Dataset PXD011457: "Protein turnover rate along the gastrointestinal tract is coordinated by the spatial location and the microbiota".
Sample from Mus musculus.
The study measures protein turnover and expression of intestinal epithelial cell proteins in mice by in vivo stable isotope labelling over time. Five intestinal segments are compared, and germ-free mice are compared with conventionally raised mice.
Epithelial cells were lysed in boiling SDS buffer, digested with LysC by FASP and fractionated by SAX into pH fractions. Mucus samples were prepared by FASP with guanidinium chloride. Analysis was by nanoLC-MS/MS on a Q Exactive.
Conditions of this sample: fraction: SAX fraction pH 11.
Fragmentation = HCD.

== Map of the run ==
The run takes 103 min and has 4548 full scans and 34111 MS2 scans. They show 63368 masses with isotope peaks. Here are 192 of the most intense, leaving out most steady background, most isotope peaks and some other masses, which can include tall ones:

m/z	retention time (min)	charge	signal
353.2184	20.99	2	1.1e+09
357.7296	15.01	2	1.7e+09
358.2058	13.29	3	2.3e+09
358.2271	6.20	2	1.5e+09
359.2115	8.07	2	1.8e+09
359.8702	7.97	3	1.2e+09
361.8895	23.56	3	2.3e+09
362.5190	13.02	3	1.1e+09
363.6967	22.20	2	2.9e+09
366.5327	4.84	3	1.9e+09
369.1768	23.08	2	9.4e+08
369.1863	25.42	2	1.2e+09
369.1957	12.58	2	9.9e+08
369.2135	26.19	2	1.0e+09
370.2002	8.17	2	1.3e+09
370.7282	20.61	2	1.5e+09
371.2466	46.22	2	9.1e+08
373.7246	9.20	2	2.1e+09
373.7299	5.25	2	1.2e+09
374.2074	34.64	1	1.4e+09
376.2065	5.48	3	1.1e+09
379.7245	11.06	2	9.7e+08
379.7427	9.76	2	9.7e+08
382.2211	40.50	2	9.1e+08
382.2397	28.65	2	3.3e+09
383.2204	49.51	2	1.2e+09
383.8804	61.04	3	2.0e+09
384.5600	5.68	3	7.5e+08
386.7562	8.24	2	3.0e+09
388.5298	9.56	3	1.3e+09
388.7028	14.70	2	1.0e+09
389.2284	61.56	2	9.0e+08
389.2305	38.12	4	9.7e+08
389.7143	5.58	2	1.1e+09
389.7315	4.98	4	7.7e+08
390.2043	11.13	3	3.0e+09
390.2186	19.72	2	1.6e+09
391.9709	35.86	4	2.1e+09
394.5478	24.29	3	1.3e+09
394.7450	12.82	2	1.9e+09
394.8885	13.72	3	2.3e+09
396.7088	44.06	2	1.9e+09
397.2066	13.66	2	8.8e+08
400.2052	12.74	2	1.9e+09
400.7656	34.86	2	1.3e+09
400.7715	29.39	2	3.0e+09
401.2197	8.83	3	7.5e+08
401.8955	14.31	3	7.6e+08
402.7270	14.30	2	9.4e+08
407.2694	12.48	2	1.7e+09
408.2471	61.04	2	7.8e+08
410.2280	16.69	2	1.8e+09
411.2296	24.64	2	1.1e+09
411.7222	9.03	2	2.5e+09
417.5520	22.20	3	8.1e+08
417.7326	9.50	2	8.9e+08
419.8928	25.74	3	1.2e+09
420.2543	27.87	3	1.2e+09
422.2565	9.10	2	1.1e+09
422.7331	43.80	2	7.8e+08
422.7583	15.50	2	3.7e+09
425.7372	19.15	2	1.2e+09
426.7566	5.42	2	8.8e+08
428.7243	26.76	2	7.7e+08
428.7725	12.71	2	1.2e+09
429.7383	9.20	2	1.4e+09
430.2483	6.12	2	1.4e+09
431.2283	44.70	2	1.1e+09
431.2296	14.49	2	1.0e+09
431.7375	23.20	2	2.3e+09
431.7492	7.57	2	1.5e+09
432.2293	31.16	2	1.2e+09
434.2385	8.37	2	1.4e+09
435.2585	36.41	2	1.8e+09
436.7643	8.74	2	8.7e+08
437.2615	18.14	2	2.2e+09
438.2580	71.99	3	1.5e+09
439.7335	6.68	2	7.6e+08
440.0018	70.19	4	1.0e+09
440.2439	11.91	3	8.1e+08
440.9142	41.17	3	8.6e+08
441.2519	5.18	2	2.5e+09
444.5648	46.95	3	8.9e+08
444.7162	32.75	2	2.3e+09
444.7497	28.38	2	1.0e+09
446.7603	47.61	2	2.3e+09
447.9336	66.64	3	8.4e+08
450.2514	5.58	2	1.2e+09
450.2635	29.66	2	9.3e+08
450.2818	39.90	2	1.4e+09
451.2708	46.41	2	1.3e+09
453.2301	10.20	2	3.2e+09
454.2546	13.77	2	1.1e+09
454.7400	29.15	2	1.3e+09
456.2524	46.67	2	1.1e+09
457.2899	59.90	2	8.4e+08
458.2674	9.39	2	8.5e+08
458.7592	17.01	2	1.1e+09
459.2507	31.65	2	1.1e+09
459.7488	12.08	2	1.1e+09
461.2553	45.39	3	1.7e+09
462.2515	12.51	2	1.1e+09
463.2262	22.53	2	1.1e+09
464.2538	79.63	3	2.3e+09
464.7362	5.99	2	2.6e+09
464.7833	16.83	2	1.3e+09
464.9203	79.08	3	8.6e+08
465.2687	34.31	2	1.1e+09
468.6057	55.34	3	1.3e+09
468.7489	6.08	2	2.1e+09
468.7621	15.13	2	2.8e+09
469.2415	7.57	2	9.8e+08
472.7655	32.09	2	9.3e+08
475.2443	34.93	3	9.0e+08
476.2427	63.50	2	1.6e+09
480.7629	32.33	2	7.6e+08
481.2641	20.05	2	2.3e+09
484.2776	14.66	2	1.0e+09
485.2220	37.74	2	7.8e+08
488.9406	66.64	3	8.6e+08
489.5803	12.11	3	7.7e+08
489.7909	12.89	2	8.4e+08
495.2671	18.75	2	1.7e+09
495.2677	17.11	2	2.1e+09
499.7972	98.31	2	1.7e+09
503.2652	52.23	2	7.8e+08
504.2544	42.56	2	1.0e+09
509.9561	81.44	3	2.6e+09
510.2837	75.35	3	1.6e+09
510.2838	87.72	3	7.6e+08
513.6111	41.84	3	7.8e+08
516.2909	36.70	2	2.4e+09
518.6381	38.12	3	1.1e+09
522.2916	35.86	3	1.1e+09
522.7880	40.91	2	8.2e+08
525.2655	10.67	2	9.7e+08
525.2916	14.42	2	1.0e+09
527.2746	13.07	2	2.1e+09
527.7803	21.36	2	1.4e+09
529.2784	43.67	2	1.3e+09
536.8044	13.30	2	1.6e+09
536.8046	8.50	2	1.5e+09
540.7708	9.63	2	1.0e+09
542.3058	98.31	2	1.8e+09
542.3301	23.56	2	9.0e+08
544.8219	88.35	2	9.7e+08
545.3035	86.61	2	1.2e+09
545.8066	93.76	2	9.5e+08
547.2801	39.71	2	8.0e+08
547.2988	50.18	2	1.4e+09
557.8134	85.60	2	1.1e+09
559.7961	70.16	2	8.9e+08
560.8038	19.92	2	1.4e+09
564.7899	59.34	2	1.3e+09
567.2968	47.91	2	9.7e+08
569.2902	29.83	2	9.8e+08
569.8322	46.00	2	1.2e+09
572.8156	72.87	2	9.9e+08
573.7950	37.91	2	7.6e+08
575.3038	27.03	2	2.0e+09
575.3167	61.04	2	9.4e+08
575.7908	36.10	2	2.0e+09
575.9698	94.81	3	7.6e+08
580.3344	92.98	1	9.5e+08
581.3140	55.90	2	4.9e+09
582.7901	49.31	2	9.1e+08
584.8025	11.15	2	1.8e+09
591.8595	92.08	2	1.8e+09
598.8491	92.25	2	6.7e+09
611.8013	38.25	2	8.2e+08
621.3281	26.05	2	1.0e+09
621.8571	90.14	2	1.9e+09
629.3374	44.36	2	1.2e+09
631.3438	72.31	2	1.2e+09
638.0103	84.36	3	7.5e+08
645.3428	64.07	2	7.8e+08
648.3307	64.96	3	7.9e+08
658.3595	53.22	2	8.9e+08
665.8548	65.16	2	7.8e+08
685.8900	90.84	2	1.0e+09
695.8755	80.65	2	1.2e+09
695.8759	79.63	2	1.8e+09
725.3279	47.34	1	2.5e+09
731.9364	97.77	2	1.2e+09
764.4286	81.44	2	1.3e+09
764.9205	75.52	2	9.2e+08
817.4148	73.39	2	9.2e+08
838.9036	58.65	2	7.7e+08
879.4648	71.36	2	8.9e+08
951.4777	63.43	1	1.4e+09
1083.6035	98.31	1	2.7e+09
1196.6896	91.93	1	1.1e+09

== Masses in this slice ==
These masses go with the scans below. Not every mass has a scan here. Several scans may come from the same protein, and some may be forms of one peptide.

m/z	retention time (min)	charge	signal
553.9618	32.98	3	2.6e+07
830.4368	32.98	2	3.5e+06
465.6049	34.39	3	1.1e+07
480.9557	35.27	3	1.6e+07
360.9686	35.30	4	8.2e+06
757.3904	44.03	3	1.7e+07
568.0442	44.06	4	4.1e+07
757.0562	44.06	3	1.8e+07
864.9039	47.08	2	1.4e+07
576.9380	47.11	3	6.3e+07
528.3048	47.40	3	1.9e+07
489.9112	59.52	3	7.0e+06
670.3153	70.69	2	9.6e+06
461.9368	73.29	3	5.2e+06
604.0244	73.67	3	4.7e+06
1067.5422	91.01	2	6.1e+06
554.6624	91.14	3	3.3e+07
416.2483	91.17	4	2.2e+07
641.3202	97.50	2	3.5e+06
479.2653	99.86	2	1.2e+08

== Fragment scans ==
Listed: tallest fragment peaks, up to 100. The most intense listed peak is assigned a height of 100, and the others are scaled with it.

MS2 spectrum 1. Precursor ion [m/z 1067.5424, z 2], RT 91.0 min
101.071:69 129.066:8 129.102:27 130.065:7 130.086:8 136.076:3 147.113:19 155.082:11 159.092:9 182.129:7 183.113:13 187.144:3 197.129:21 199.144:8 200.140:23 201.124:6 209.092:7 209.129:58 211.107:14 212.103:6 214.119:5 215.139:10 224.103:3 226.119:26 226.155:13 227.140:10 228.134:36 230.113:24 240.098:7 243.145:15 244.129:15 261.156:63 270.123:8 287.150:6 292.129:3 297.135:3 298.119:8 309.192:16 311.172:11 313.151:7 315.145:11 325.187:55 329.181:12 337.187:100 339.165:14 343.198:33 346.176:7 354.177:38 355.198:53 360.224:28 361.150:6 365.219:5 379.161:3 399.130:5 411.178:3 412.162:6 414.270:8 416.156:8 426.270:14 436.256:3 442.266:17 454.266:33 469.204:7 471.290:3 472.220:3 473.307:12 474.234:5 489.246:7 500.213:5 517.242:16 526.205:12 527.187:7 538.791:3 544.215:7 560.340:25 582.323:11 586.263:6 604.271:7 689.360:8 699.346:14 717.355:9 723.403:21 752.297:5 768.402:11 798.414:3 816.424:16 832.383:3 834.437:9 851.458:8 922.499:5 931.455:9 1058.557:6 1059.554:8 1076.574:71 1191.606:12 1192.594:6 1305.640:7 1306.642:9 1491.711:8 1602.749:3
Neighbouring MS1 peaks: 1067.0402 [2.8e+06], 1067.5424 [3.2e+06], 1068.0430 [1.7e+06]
Hits: unidentified

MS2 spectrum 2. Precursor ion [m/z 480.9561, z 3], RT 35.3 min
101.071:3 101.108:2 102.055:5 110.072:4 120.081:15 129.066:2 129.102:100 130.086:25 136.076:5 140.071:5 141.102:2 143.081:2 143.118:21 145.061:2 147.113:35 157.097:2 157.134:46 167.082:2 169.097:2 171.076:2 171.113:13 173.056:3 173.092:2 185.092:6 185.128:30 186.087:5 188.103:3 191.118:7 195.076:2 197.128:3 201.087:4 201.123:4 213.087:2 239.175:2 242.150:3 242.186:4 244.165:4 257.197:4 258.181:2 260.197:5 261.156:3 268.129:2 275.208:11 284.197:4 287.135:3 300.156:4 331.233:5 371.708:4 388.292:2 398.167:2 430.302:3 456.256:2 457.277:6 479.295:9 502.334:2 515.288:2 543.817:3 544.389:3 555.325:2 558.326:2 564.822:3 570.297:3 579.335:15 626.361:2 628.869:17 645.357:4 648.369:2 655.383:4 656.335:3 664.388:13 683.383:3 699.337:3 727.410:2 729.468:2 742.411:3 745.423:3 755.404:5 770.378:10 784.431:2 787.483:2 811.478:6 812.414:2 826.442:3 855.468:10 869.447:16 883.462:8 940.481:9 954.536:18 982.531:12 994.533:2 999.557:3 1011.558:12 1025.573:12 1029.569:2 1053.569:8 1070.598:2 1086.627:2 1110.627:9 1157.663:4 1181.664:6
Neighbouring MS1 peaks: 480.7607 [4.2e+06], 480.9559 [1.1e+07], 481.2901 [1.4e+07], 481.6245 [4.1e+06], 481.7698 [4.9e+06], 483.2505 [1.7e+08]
Hits:
1) LAVAEVRAENLKK	99%
Protein: Nucleoprotein TPR (Tpr, F6ZDS4)
Peak labels:
129.102 → y1-18
157.134 → a2
147.113 → y1
185.128 → b2
130.086 → y1-17
628.869 → y11^2
579.335 → y10^2
664.388 → y12^2
1025.573 → a10
275.208 → y2
479.295 → y8^2
1053.569 → b10
102.055 → imm. E
1157.663 → y10
284.197 → b3
655.383 → y12-18^2
300.156 → VAE internal
257.197 → y2-18
543.817 → y9^2
242.150 → AVA internal
101.108 → imm. K
456.256 → AEVR internal
1086.627 → y9
258.181 → y2-17
388.292 → y3
502.334 → y4

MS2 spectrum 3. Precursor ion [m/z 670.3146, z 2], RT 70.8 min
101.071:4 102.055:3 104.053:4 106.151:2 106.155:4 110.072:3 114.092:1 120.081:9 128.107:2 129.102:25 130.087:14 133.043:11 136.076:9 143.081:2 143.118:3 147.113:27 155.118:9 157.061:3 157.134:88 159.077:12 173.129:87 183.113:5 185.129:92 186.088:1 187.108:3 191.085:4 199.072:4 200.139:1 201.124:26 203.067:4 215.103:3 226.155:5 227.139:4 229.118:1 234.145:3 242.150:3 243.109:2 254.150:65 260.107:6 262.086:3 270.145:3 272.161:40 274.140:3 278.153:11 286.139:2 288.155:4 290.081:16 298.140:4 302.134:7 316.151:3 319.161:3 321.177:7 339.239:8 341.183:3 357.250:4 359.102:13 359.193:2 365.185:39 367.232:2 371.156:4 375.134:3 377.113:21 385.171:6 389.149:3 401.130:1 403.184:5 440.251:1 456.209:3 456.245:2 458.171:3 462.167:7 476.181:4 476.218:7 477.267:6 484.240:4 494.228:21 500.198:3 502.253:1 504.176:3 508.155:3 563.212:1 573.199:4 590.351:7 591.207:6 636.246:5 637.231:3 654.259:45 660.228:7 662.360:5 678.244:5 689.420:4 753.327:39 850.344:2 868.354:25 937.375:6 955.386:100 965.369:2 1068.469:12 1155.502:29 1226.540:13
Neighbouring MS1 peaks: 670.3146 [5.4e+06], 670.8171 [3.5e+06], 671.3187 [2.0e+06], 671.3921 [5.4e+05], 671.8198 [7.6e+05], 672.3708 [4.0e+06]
Hits:
1) IASISDVC(cam)ESMK	99%
Protein: Hepatocyte nuclear factor 4-gamma (Hnf4g, Q9WUU6)
Peak labels:
955.386 → y8
185.129 → b2
157.134 → a2
173.129 → SI-28 internal
254.150 → b3-18
654.259 → y5
272.161 → b3
753.327 → y6
365.185 → y3
1155.502 → y10
147.113 → y1
201.124 → SI internal
868.354 → y7
129.102 → y1-18
377.113 → C(cam)ES internal
494.228 → y4
290.081 → C(cam)E internal
130.087 → y1-17
1226.540 → y11
359.102 → C(cam)ES-18 internal
1068.469 → y9
159.077 → AS internal
278.153 → y2
133.043 → imm. C(cam)
302.134 → SDV internal
476.218 → y4-18
462.167 → SDVC(cam) internal
260.107 → VC(cam) internal
937.375 → y8-18
403.184 → SISD internal
636.246 → y5-18
183.113 → SI-18 internal
288.155 → SIS internal
298.140 → ISD-18 internal
203.067 → SD internal
476.181 → VC(cam)ES internal
104.053 → imm. M
270.145 → SIS-18 internal
187.108 → DV-28 internal
375.134 → DVC(cam) internal
316.151 → ISD internal
508.155 → C(cam)ESM internal
389.149 → VC(cam)E internal
215.103 → DV internal
504.176 → DVC(cam)E internal
102.055 → imm. E
262.086 → C(cam)E-28 internal
637.231 → y5-17
367.232 → b4-18
850.344 → y7-18
359.193 → ASIS internal

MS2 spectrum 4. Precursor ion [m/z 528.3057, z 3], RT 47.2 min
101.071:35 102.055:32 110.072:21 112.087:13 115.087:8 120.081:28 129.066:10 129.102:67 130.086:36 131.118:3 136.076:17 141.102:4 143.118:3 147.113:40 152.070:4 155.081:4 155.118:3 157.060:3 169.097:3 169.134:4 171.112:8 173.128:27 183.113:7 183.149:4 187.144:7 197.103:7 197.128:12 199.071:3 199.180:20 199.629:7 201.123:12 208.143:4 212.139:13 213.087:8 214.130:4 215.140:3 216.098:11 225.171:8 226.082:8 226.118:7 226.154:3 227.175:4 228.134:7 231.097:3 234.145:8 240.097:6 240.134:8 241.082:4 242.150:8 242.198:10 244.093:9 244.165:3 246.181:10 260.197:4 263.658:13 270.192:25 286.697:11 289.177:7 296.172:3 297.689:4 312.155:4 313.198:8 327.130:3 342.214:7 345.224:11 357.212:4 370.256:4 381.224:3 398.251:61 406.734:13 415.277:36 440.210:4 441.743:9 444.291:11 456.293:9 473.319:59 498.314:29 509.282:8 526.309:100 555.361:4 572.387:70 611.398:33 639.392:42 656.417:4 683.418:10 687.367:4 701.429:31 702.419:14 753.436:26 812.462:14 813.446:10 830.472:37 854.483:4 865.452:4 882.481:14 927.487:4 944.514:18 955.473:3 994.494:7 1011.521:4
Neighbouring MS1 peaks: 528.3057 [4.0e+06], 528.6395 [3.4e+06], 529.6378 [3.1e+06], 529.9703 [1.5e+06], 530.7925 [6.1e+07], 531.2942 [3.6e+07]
Hits:
1) RIQQLNEEVGRLK	99%
Protein: Nucleoprotein TPR (Tpr, F6ZDS4)
Peak labels:
526.309 → b4
572.387 → y5
129.102 → y1-18
398.251 → b3
473.319 → y4
639.392 → b5
147.113 → y1
830.472 → y7
130.086 → y1-17
101.071 → imm. Q
611.398 → a5
102.055 → imm. E
701.429 → y6
498.314 → a4
753.436 → b6
270.192 → b2
944.514 → y8
882.481 → b7
812.462 → y7-18
112.087 → imm. R-17
263.658 → b4^2
406.734 → y7-18^2
286.697 → y5^2
216.098 → NE-28 internal
242.198 → a2
683.418 → y6-18
813.446 → y7-17
441.743 → b7^2
456.293 → y4-17
244.093 → NE internal
509.282 → b4-17
242.150 → IQ internal
226.082 → NE-18 internal
313.198 → VGR internal
199.629 → b3^2
228.134 → LN internal
342.214 → y6-18^2
994.494 → b8-17
370.256 → a3
214.130 → GR internal
854.483 → a7
260.197 → y2
555.361 → y5-17
1011.521 → b8
927.487 → y8-17
865.452 → b7-17
381.224 → b3-17

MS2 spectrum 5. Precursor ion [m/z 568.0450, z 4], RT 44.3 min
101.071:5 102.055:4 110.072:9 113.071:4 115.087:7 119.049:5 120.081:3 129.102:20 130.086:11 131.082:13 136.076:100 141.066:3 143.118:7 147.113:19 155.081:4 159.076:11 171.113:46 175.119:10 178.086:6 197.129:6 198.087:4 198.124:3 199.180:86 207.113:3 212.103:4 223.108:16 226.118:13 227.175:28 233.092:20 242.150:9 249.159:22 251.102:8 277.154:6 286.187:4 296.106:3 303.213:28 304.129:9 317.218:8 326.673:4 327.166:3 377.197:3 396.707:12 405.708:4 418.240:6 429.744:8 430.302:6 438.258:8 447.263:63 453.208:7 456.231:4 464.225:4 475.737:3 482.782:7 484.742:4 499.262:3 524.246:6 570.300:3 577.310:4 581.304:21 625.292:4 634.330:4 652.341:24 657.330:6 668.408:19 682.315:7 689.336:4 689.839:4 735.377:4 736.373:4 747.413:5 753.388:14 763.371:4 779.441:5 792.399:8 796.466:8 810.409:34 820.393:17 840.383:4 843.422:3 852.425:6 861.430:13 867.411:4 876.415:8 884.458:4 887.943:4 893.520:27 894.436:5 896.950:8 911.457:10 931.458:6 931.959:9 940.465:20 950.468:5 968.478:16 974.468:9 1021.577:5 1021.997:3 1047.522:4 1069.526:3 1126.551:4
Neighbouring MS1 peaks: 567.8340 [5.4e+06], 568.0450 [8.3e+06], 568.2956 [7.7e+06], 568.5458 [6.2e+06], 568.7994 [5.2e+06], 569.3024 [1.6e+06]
Hits:
1) ILYSAPRSTGPGTGTGTAYDRK	99%
Protein: Claudin-3 (Cldn3, Q9Z0G9)
Peak labels:
136.076 → imm. Y
199.180 → a2
810.409 → y7
227.175 → b2
303.213 → y2
652.341 → y5
249.159 → LY-28 internal
581.304 → y4
129.102 → y1-18
233.092 → YS-18 internal
940.465 → y19^2
147.113 → y1
223.108 → YS-28 internal
968.478 → y9
753.388 → y6
861.430 → y17^2
131.082 → SA-28 internal
396.707 → y7-18^2
130.086 → y1-17
159.076 → SA internal
911.457 → y8
931.959 → y19-17^2
251.102 → YS internal
896.950 → y18^2
792.399 → y7-18
931.458 → y19-18^2
852.425 → y17-18^2
418.240 → y3
277.154 → LY internal
950.468 → y9-18
894.436 → y8-17
405.708 → y7^2
456.231 → y8^2
286.187 → y2-17
634.330 → y5-18
887.943 → y18-18^2
484.742 → y9^2
212.103 → GPG internal
735.377 → y6-18
155.081 → GP internal
326.673 → y5^2
1126.551 → y11
1069.526 → y10
377.197 → y6^2
141.066 → SA-18 internal
475.737 → y9-18^2
499.262 → PRSTG internal
1021.997 → y20^2

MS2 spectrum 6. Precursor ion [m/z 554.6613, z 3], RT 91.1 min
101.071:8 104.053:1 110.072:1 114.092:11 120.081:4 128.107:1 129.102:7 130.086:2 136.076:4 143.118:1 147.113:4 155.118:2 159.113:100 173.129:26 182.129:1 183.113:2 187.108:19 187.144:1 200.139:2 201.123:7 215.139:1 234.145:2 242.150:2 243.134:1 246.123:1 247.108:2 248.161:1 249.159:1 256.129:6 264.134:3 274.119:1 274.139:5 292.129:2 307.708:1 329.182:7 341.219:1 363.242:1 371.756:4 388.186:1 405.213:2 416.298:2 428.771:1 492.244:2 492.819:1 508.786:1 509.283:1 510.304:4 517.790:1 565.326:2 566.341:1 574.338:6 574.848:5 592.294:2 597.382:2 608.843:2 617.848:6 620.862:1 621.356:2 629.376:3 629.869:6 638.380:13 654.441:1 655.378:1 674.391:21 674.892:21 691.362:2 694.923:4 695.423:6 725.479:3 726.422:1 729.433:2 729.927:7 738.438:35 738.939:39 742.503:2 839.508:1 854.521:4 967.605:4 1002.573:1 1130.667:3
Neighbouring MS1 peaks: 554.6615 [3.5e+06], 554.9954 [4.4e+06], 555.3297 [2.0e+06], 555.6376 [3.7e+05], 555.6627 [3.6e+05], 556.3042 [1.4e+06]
Hits:
1) SVSIQYLEAVRRLK	99%
Protein: Aminoacylase-1 (Acy1, Q99JW2)
Peak labels:
159.113 → a2
738.939 → y12^2 M+1
738.438 → y12^2
173.129 → SI-28 internal
187.108 → b2
638.380 → y10^2
101.071 → imm. Q
729.927 → y12-17^2
329.182 → SIQ internal
201.123 → SI internal
129.102 → y1-18
256.129 → b3-18
629.869 → y10-17^2
695.423 → y11^2 M+1
274.139 → b3
694.923 → y11^2
371.756 → y6^2
967.605 → y8-17
854.521 → y7-17
136.076 → imm. Y
147.113 → y1
725.479 → y6-17
264.134 → QY-28 internal
1130.667 → y9-17
629.376 → y10-18^2
416.298 → y3
130.086 → y1-17
292.129 → QY internal
242.150 → IQ internal
183.113 → SI-18 internal
492.244 → SIQY internal
729.433 → y12-18^2
742.503 → y6
405.213 → IQY internal
200.139 → y3-17^2
215.139 → LE-28 internal
492.819 → y8^2
243.134 → LE internal
654.441 → y5-17
363.242 → y6-17^2

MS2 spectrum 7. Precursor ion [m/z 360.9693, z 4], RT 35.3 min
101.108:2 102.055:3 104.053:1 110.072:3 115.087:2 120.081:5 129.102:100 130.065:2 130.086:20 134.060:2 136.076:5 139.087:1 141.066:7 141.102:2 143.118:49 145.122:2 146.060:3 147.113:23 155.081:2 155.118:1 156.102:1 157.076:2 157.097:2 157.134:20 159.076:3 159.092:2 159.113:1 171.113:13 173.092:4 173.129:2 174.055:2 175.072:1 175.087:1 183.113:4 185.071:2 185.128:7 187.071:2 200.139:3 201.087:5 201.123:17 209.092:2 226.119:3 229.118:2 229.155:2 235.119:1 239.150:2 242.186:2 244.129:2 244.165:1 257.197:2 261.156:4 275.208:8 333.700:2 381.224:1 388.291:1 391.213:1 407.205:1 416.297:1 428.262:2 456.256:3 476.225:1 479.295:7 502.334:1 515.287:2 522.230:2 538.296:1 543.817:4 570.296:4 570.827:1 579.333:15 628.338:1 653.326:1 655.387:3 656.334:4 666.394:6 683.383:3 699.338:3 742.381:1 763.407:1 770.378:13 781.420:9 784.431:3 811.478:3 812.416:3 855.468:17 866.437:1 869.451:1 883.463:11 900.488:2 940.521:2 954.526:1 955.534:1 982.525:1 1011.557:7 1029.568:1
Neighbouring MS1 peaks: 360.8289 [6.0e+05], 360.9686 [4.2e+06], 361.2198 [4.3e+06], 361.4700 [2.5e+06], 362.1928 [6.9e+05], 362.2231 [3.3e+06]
Same neutral mass as scan 2, at another charge and at about the same time. The peaks in common include scan 2's b2, y1, y2, y3, y4, y8^2, y9^2 and y10^2.
Hits:
1) LAVAEVRAENLKK	99%
Protein: Nucleoprotein TPR (Tpr, F6ZDS4)
Peak labels:
129.102 → y1-18
147.113 → y1
157.134 → a2
130.086 → y1-17
579.333 → y10^2
275.208 → y2
185.128 → b2
479.295 → y8^2
543.817 → y9^2
456.256 → AEVR internal
655.387 → y12-18^2
102.055 → imm. E
257.197 → y2-18
101.108 → imm. K
570.827 → y10-17^2
502.334 → y4
388.291 → y3

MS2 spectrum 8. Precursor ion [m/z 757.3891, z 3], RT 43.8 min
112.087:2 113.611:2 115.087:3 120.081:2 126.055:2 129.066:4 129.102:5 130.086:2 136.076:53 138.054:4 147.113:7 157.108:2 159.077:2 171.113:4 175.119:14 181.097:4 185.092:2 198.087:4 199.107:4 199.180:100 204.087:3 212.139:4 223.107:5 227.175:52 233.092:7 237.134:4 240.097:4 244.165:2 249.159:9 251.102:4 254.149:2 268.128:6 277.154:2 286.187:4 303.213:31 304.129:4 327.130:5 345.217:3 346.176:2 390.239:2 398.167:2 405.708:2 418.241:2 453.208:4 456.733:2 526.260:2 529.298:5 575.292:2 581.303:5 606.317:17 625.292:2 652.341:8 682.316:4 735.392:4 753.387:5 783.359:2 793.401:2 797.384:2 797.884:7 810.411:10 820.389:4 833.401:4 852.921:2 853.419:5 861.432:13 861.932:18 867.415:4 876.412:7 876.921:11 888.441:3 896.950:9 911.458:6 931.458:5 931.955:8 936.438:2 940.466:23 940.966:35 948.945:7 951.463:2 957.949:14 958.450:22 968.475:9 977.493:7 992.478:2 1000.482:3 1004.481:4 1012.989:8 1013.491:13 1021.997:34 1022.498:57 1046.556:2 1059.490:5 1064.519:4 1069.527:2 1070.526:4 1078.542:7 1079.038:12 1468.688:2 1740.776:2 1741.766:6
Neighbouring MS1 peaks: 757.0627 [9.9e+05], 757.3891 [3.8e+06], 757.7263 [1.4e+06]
Hits:
1) ILYSAPRSTGPGTGTGTAYDRK with an M+1 precursor	99%
Protein: Claudin-3 (Cldn3, Q9Z0G9)
Peak labels:
199.180 → a2
1022.498 → y20^2 M+1
136.076 → imm. Y
227.175 → b2
940.966 → y19^2 M+1
1021.997 → y20^2
303.213 → y2
940.466 → y19^2
861.932 → y17^2 M+1
861.432 → y17^2
1013.491 → y20-17^2
1079.038 → y21^2 M+1
810.411 → y7
968.475 → y9
896.950 → y18^2
249.159 → LY-28 internal
1012.989 → y20-18^2
931.955 → y19-17^2
652.341 → y5
147.113 → y1
233.092 → YS-18 internal
1078.542 → y21^2
911.458 → y8
931.458 → y19-18^2
129.102 → y1-18
753.387 → y6
581.303 → y4
853.419 → y17-17^2 M+1
223.107 → YS-28 internal
251.102 → YS internal
1070.526 → y10 M+1
286.187 → y2-17
888.441 → y18-17^2
390.239 → b3
277.154 → LY internal
1069.527 → y10
852.921 → y17-17^2
418.241 → y3
159.077 → SA internal
526.260 → y10-18^2
112.087 → imm. R-17
1046.556 → b10
405.708 → y7^2
130.086 → y1-17

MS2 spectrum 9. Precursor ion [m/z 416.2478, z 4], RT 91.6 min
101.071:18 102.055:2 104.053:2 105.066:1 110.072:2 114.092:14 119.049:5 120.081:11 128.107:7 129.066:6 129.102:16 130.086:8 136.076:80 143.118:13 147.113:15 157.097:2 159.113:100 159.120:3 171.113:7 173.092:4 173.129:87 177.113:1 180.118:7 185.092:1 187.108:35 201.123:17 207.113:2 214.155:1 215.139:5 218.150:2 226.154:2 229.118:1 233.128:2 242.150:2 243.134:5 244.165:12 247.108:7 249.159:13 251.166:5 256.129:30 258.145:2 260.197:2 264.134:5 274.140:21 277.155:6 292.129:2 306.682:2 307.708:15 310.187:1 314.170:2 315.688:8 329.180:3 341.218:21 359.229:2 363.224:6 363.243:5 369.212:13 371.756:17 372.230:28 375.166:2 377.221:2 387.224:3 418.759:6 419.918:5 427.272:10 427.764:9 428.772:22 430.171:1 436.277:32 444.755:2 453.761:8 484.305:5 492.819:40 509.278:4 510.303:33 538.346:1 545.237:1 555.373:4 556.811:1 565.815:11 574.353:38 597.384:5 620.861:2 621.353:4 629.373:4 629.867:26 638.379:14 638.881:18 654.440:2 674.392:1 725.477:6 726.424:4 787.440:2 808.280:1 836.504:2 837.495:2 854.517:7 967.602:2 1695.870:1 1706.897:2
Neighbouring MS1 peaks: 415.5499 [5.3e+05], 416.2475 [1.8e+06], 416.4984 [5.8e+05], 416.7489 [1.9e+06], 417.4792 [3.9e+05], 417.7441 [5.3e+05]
Same neutral mass as scan 6, at another charge. The peaks in common include that scan's b2, b3, y1, y6^2, y8^2 and y10^2.
Hits:
1) SVSIQYLEAVRRLK	99%
Protein: Aminoacylase-1 (Acy1, Q99JW2)
Peak labels:
159.113 → a2
173.129 → SI-28 internal
136.076 → imm. Y
492.819 → y8^2
574.353 → y9^2
187.108 → b2
436.277 → y7^2
256.129 → b3-18
629.867 → y10-17^2
274.140 → b3
638.881 → y10^2 M+1
101.071 → imm. Q
201.123 → SI internal
371.756 → y6^2
129.102 → y1-18
147.113 → y1
638.379 → y10^2
143.118 → AV-28 internal
249.159 → YL-28 internal
369.212 → b4-18
427.272 → y7-18^2
427.764 → y7-17^2
130.086 → y1-17
171.113 → AV internal
854.517 → y7-17
725.477 → y6-17
277.155 → YL internal
484.305 → y8-17^2
264.134 → QY-28 internal
363.243 → y6-17^2
243.134 → LE internal
215.139 → LE-28 internal
629.373 → y10-18^2
555.373 → y4-17
329.180 → SIQ internal
387.224 → b4
654.440 → y5-17
292.129 → QY internal
359.229 → a4
967.602 → y8-17
242.150 → IQ internal
102.055 → imm. E
260.197 → y2
314.170 → LEA internal
214.155 → IQ-28 internal

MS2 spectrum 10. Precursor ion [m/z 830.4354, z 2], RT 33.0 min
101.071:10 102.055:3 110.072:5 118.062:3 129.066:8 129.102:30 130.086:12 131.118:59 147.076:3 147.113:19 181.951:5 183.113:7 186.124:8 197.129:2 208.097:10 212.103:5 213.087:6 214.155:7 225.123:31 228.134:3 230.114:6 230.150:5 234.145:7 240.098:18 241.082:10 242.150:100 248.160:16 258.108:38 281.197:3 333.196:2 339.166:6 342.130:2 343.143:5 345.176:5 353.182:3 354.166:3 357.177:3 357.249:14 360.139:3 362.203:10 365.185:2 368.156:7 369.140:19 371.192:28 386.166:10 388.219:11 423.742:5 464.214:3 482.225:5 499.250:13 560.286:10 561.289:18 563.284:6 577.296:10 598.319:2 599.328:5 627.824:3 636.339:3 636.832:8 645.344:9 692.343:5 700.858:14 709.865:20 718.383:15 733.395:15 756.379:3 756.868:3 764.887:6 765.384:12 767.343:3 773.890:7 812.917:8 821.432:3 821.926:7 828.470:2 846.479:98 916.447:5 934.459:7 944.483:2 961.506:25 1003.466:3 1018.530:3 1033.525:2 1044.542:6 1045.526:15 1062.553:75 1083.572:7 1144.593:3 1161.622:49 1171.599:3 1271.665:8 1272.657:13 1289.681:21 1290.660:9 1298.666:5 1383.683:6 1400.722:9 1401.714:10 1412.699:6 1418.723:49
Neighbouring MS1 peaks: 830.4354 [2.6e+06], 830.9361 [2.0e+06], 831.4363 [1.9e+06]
Hits:
1) LQEQVTDLRSQNTK	99%
Protein: Nucleoprotein TPR (Tpr, F6ZDS4)
Peak labels:
242.150 → b2
846.479 → y7
1062.553 → y9
1418.723 → y12
1161.622 → y10
258.108 → QE internal
225.123 → b2-17
129.102 → y1-18
371.192 → b3
961.506 → y8
1289.681 → y11
709.865 → y12^2
147.113 → y1
240.098 → QE-18 internal
248.160 → y2
1045.526 → y9-17
733.395 → y6
700.858 → y12-18^2
1272.657 → y11-17
499.250 → b4
130.086 → y1-17
765.384 → y13-17^2
577.296 → y5
1401.714 → y12-18 M+1
362.203 → y3
386.166 → QEQ internal
101.071 → imm. Q
1400.722 → y12-18
645.344 → y11^2
636.832 → y11-17^2
1271.665 → y11-18
821.926 → p-17^2
214.155 → a2
773.890 → y13^2
1083.572 → b9
368.156 → QEQ-18 internal
230.114 → QE-28 internal
1044.542 → y9-18
339.166 → EQV-18 internal
764.887 → y13-18^2
230.150 → y2-18
423.742 → y7^2
482.225 → b4-17
345.176 → y3-17
1298.666 → b11
353.182 → b3-18
102.055 → imm. E
354.166 → b3-17
821.432 → p-18^2
636.339 → y11-18^2
228.134 → QV internal
1144.593 → y10-17
357.177 → EQV internal
944.483 → y8-17
828.470 → y7-18
598.319 → b5

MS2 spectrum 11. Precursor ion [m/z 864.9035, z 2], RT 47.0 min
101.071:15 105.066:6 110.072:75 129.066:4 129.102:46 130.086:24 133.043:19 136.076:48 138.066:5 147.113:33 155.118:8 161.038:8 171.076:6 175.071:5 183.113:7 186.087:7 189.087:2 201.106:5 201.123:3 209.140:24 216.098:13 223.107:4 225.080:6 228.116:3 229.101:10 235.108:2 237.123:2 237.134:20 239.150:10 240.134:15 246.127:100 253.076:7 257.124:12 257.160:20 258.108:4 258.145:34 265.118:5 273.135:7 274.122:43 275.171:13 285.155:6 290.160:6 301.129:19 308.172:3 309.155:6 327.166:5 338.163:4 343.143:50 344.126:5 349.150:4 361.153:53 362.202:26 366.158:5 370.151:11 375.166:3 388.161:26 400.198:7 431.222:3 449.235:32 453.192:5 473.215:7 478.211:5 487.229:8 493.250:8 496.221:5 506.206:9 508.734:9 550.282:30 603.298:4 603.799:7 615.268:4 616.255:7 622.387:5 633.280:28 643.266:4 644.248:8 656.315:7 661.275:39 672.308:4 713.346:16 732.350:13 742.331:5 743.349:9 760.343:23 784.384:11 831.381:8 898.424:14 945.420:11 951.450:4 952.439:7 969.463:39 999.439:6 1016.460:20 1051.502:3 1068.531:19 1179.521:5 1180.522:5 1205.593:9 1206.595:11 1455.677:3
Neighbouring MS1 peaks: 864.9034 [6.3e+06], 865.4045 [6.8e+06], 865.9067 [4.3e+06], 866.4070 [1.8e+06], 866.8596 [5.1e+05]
Hits:
1) C(cam)LSYHVANAYTSSQK	99%
Protein: Torsin-1A-interacting protein 2 (Tor1aip2, Q8BYU6)
Peak labels:
246.127 → a2
110.072 → imm. H
361.153 → b3
343.143 → b3-18
136.076 → imm. Y
129.102 → y1-18
274.122 → b2
969.463 → y9
661.275 → b5
258.145 → y2-17
147.113 → y1
449.235 → y4
550.282 → y5
633.280 → a5
362.202 → y3
388.161 → SYH internal
209.140 → HV-28 internal
130.086 → y1-17
760.343 → b6
257.160 → y2-18
1016.460 → b9
237.134 → HV internal
301.129 → YH internal
1068.531 → y10
133.043 → a1
713.346 → y6
101.071 → imm. Q
898.424 → y8
275.171 → y2
732.350 → a6
216.098 → SQ internal
257.124 → ANA internal
370.151 → SYH-18 internal
945.420 → b8
1206.595 → y11 M+1
784.384 → y7
1205.593 → y11
508.734 → b9^2
506.206 → b4-18
487.229 → SYHV internal
831.381 → b7
186.087 → AN internal
183.113 → LS-18 internal
952.439 → y9-17
400.198 → YHV internal
473.215 → b8^2
273.135 → YH-28 internal
171.076 → TS-18 internal
285.155 → VAN internal
999.439 → b9-17
265.118 → YT internal
175.071 → SS internal
1180.522 → b10 M+1
1179.521 → b10
742.331 → b6-18
603.298 → y11^2
643.266 → b5-18
951.450 → y9-18
349.150 → NAY internal
201.123 → LS internal
1051.502 → y10-17
308.172 → HVA internal
1455.677 → y13
431.222 → y4-18
237.123 → YT-28 internal
235.108 → AY internal
189.087 → TS internal

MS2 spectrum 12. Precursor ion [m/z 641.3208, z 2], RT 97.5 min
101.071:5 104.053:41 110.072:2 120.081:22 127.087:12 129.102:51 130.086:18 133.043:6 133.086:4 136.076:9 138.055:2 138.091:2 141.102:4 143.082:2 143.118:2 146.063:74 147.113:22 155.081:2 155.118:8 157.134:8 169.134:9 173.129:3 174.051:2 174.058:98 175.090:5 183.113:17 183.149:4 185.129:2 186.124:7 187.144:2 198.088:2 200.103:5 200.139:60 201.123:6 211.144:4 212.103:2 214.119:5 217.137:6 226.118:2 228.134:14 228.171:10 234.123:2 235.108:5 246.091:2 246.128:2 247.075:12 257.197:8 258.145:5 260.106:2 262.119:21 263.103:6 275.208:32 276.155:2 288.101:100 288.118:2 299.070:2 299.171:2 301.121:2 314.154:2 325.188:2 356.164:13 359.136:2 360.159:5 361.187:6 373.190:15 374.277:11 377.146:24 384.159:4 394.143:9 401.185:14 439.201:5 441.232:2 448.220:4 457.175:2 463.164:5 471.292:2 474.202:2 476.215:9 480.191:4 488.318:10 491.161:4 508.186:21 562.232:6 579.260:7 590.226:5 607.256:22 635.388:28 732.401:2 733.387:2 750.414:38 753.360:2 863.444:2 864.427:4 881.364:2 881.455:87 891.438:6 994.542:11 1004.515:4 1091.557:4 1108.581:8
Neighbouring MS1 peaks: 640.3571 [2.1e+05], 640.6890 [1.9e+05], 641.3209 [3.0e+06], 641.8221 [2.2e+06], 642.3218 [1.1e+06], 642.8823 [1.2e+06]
Hits:
1) (ac)-MNIMDFNVKK	99%
Protein: Endophilin-B1 (Sh3glb1, Q9JK48)
Peak labels:
288.101 → b2
174.058 → b1
881.455 → y7
146.063 → a1
200.139 → NI-28 internal
129.102 → y1-18
104.053 → imm. M
750.414 → y6
275.208 → y2
635.388 → y5
377.146 → DFN internal
147.113 → y1
120.081 → imm. F
508.186 → MDFN internal
262.119 → FN internal
130.086 → y1-17
373.190 → a3
228.134 → NI internal
401.185 → b3
247.075 → MD internal
994.542 → y8
374.277 → y3
228.171 → VK internal
488.318 → y4
394.143 → MDF internal
476.215 → DFNV internal
1108.581 → y9
257.197 → y2-18
186.124 → NV-28 internal
263.103 → DF internal
361.187 → FNV internal
235.108 → DF-28 internal
214.119 → NV internal
360.159 → IMD internal
864.427 → y7-17
1091.557 → y9-17
384.159 → b3-17
260.106 → a2
732.401 → y6-18
441.232 → y7^2
863.444 → y7-18
733.387 → y6-17
471.292 → y4-17
234.123 → FN-28 internal
474.202 → NIMD internal

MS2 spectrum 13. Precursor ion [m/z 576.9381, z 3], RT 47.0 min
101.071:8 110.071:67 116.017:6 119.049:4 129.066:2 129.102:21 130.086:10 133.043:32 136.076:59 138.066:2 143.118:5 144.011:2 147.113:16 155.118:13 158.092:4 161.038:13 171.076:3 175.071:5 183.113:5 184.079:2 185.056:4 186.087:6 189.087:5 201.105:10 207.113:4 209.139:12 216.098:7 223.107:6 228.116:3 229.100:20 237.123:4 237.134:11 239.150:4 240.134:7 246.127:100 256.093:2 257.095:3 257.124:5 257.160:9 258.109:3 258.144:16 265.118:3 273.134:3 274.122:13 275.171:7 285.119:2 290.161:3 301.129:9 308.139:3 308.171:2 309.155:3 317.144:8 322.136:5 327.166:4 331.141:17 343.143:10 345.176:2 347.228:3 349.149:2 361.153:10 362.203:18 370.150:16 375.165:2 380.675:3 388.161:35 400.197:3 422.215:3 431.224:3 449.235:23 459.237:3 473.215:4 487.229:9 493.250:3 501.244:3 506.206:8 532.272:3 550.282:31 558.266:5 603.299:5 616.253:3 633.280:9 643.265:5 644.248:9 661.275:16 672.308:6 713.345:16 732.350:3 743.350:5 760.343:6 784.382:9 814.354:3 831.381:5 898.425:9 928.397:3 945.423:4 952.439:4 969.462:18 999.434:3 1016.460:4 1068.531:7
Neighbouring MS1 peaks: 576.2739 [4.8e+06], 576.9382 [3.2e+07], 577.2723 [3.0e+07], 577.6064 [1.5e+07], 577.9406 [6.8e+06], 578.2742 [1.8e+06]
The same neutral mass as scan 11, in a different charge state and at about the same time. Shared peaks include scan 11's y4, y5, y6, y7, y8, y9, y10 and y11^2.
Hits:
1) C(cam)LSYHVANAYTSSQK	99%
Protein: Torsin-1A-interacting protein 2 (Tor1aip2, Q8BYU6)
Peak labels:
246.127 → a2
110.071 → imm. H
136.076 → imm. Y
388.161 → SYH internal
133.043 → a1
550.282 → y5
449.235 → y4
129.102 → y1-18
362.203 → y3
969.462 → y9
331.141 → b5^2
147.113 → y1
370.150 → SYH-18 internal
713.345 → y6
258.144 → y2-17
661.275 → b5
274.122 → b2
209.139 → HV-28 internal
237.134 → HV internal
343.143 → b3-18
130.086 → y1-17
361.153 → b3
784.382 → y7
257.160 → y2-18
633.280 → a5
487.229 → SYHV internal
301.129 → YH internal
898.425 → y8
101.071 → imm. Q
506.206 → b4-18
275.171 → y2
1068.531 → y10
216.098 → SQ internal
760.343 → b6
186.087 → AN internal
643.265 → b5-18
175.071 → SS internal
603.299 → y11^2
257.124 → ANA internal
189.087 → TS internal
831.381 → b7
322.136 → b5-18^2
945.423 → b8
473.215 → b8^2
158.092 → AN-28 internal
952.439 → y9-17
1016.460 → b9
237.123 → YT-28 internal
928.397 → b8-17
273.134 → YH-28 internal
400.197 → YHV internal
380.675 → b6^2
265.118 → YT internal
501.244 → LSYH internal
532.272 → y5-18
999.434 → b9-17
431.224 → y4-18
171.076 → TS-18 internal
732.350 → a6
422.215 → HVAN internal
349.149 → NAY internal
308.171 → HVA internal
345.176 → y3-17

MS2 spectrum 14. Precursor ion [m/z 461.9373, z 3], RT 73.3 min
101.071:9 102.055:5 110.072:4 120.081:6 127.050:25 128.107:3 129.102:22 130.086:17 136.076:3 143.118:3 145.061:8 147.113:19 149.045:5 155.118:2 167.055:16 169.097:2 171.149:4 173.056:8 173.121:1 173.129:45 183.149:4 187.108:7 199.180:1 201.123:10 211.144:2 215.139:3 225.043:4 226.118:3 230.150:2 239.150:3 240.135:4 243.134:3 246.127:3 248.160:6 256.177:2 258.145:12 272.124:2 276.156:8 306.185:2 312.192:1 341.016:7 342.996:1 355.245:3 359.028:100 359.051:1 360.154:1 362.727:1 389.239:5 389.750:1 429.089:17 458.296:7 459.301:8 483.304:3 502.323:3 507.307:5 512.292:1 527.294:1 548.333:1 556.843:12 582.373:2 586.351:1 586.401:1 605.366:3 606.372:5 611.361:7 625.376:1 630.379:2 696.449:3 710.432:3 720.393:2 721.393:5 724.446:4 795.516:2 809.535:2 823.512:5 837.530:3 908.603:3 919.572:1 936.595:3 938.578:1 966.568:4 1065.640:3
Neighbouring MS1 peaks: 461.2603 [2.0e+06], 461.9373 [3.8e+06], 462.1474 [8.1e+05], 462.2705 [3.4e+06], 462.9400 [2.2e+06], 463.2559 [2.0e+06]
Hits:
1) GDVVRVQQLLEK	99%
Protein: 2-5A-dependent ribonuclease (Rnasel, Q05921)
Peak labels:
129.102 → y1-18
147.113 → y1
130.086 → y1-17
556.843 → y9^2
258.145 → y2-18
101.071 → imm. Q
173.056 → b2
276.156 → y2
145.061 → a2
102.055 → imm. E
606.372 → y10^2
507.307 → y8^2
389.239 → y3
502.323 → y4
483.304 → VRVQ internal
355.245 → VVR internal
272.124 → b3
630.379 → y5
527.294 → b5
548.333 → y9-17^2
512.292 → RVQQ internal

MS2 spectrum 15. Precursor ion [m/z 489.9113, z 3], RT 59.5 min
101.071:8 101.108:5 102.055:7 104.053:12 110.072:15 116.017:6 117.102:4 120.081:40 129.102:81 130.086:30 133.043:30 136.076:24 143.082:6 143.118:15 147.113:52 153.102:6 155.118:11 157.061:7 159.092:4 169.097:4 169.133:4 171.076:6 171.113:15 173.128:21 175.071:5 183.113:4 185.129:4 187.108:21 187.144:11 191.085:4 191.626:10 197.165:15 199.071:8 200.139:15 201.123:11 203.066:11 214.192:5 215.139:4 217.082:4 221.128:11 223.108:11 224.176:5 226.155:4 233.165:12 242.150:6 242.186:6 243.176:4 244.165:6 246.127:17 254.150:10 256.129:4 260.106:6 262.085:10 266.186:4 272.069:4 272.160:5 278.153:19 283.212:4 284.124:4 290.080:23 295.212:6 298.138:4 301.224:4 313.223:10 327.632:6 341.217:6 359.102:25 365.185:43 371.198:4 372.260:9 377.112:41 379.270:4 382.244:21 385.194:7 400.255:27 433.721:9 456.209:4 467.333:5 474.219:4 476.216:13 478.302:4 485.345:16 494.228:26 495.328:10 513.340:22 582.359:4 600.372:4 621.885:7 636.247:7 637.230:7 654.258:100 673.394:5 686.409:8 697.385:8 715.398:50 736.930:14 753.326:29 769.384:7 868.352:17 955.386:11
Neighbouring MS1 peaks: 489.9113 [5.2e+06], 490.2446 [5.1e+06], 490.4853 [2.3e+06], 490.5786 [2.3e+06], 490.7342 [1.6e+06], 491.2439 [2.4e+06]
Compared with scan 3, the neutral mass is about 128.10 Da heavier. Recurring here: scan 3's y1, y2, y3, y4, y5, y6, y7 and y8. Moved by the same mass: scan 3's b2 to 313.223 (b3 here), b3 to 400.255 (b4 here).
Hits:
1) KIASISDVC(cam)ESMK	99%
Protein: Hepatocyte nuclear factor 4-gamma (Hnf4g, Q9WUU6)
Peak labels:
654.258 → y5
129.102 → y1-18
147.113 → y1
715.398 → b7
365.185 → y3
377.112 → C(cam)ES internal
133.043 → imm. C(cam)
130.086 → y1-17
753.326 → y6
400.255 → b4
494.228 → y4
359.102 → C(cam)ES-18 internal
290.080 → C(cam)E internal
513.340 → b5
173.128 → SI-28 internal
382.244 → b4-18
278.153 → y2
868.352 → y7
485.345 → a5
476.216 → y4-18
104.053 → imm. M
203.066 → SD internal
201.123 → SI internal
955.386 → y8
254.150 → IAS-18 internal
191.626 → b4-18^2
262.085 → C(cam)E-28 internal
313.223 → b3
495.328 → b5-18
372.260 → a4
199.071 → ES-18 internal
697.385 → b7-18
637.230 → y5-17
636.247 → y5-18
102.055 → imm. E
242.186 → b2
327.632 → y5^2
260.106 → VC(cam) internal
295.212 → b3-18
175.071 → SD-28 internal
214.192 → a2
101.108 → a1
272.160 → IAS internal
224.176 → b2-18
600.372 → b6
272.069 → C(cam)E-18 internal
185.129 → IA internal
183.113 → SI-18 internal
217.082 → ES internal
582.359 → b6-18

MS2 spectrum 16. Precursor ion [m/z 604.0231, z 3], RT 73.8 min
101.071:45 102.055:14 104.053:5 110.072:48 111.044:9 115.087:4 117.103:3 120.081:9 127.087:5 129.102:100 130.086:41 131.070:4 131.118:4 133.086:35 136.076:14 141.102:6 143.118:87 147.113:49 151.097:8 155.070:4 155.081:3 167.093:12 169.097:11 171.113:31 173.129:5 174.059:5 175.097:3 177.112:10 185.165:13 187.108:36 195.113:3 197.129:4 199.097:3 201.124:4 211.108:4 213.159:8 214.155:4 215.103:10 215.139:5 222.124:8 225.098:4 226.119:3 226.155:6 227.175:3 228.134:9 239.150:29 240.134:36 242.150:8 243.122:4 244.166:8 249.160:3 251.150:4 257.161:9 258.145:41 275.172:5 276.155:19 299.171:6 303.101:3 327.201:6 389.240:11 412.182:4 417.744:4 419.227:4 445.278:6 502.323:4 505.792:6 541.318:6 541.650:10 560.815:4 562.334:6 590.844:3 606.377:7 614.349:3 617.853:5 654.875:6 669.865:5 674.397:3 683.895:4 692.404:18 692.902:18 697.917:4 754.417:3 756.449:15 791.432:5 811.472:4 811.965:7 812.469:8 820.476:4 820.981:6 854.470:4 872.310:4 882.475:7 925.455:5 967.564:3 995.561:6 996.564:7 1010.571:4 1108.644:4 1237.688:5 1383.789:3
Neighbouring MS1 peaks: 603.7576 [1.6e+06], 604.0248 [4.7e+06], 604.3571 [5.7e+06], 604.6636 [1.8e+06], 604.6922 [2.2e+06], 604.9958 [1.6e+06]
Against scan 14, the neutral mass is about 426.26 Da heavier. The peaks in common include that scan's y1, y2, y3, y4 and y10^2.
Hits:
1) AVQKGDVVRVQQLLEK	99%
Protein: 2-5A-dependent ribonuclease (Rnasel, Q05921)
Peak labels:
129.102 → y1-18
143.118 → a2
147.113 → y1
101.071 → imm. Q
258.145 → y2-18
130.086 → y1-17
171.113 → b2
276.155 → y2
692.902 → y12^2 M+1
692.404 → y12^2
756.449 → y13^2
102.055 → imm. E
389.240 → y3
812.469 → y14-17^2 M+1
606.377 → y10^2
811.965 → y14-17^2
654.875 → b12^2
820.981 → y14^2 M+1
299.171 → b3
820.476 → y14^2
683.895 → y12-17^2
811.472 → y14-18^2
502.323 → y4
1383.789 → y12
590.844 → b11^2

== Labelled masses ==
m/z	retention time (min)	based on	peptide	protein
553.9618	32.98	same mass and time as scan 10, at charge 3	LQEQVTDLRSQNTK	Tpr
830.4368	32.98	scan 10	LQEQVTDLRSQNTK	Tpr
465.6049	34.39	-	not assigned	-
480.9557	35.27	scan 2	LAVAEVRAENLKK	Tpr
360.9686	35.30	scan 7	LAVAEVRAENLKK	Tpr
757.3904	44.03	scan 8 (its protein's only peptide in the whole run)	ILYSAPRSTGPGTGTGTAYDRK with an M+1 precursor	Cldn3 (rests on one peptide)
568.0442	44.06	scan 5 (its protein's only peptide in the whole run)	ILYSAPRSTGPGTGTGTAYDRK	Cldn3 (rests on one peptide)
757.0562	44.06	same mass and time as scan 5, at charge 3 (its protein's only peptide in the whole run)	ILYSAPRSTGPGTGTGTAYDRK	Cldn3 (rests on one peptide)
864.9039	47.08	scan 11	C(cam)LSYHVANAYTSSQK	Tor1aip2
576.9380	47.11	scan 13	C(cam)LSYHVANAYTSSQK	Tor1aip2
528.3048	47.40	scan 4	RIQQLNEEVGRLK	Tpr
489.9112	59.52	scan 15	KIASISDVC(cam)ESMK	Hnf4g
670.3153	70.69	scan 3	IASISDVC(cam)ESMK	Hnf4g
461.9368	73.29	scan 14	GDVVRVQQLLEK	Rnasel
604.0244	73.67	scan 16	AVQKGDVVRVQQLLEK	Rnasel
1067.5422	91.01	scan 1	not assigned	-
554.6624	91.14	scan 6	SVSIQYLEAVRRLK	Acy1
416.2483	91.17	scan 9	SVSIQYLEAVRRLK	Acy1
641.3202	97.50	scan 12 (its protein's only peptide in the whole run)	(ac)-MNIMDFNVKK	Sh3glb1 (rests on one peptide)
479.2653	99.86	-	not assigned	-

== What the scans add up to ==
- Scans 2, 4, 7 and 10: 3 peptides of Nucleoprotein TPR (Tpr, F6ZDS4). These scans cover residues 774-787, 848-860 and 1441-1453 of its 2431 residues.
- Scans 3 and 15: 2 peptides of Hepatocyte nuclear factor 4-gamma (Hnf4g, Q9WUU6). These scans cover residues 132-144 of its 408 residues.
- Scans 14 and 16: 2 peptides of 2-5A-dependent ribonuclease (Rnasel, Q05921). These scans cover residues 32-47 of its 735 residues.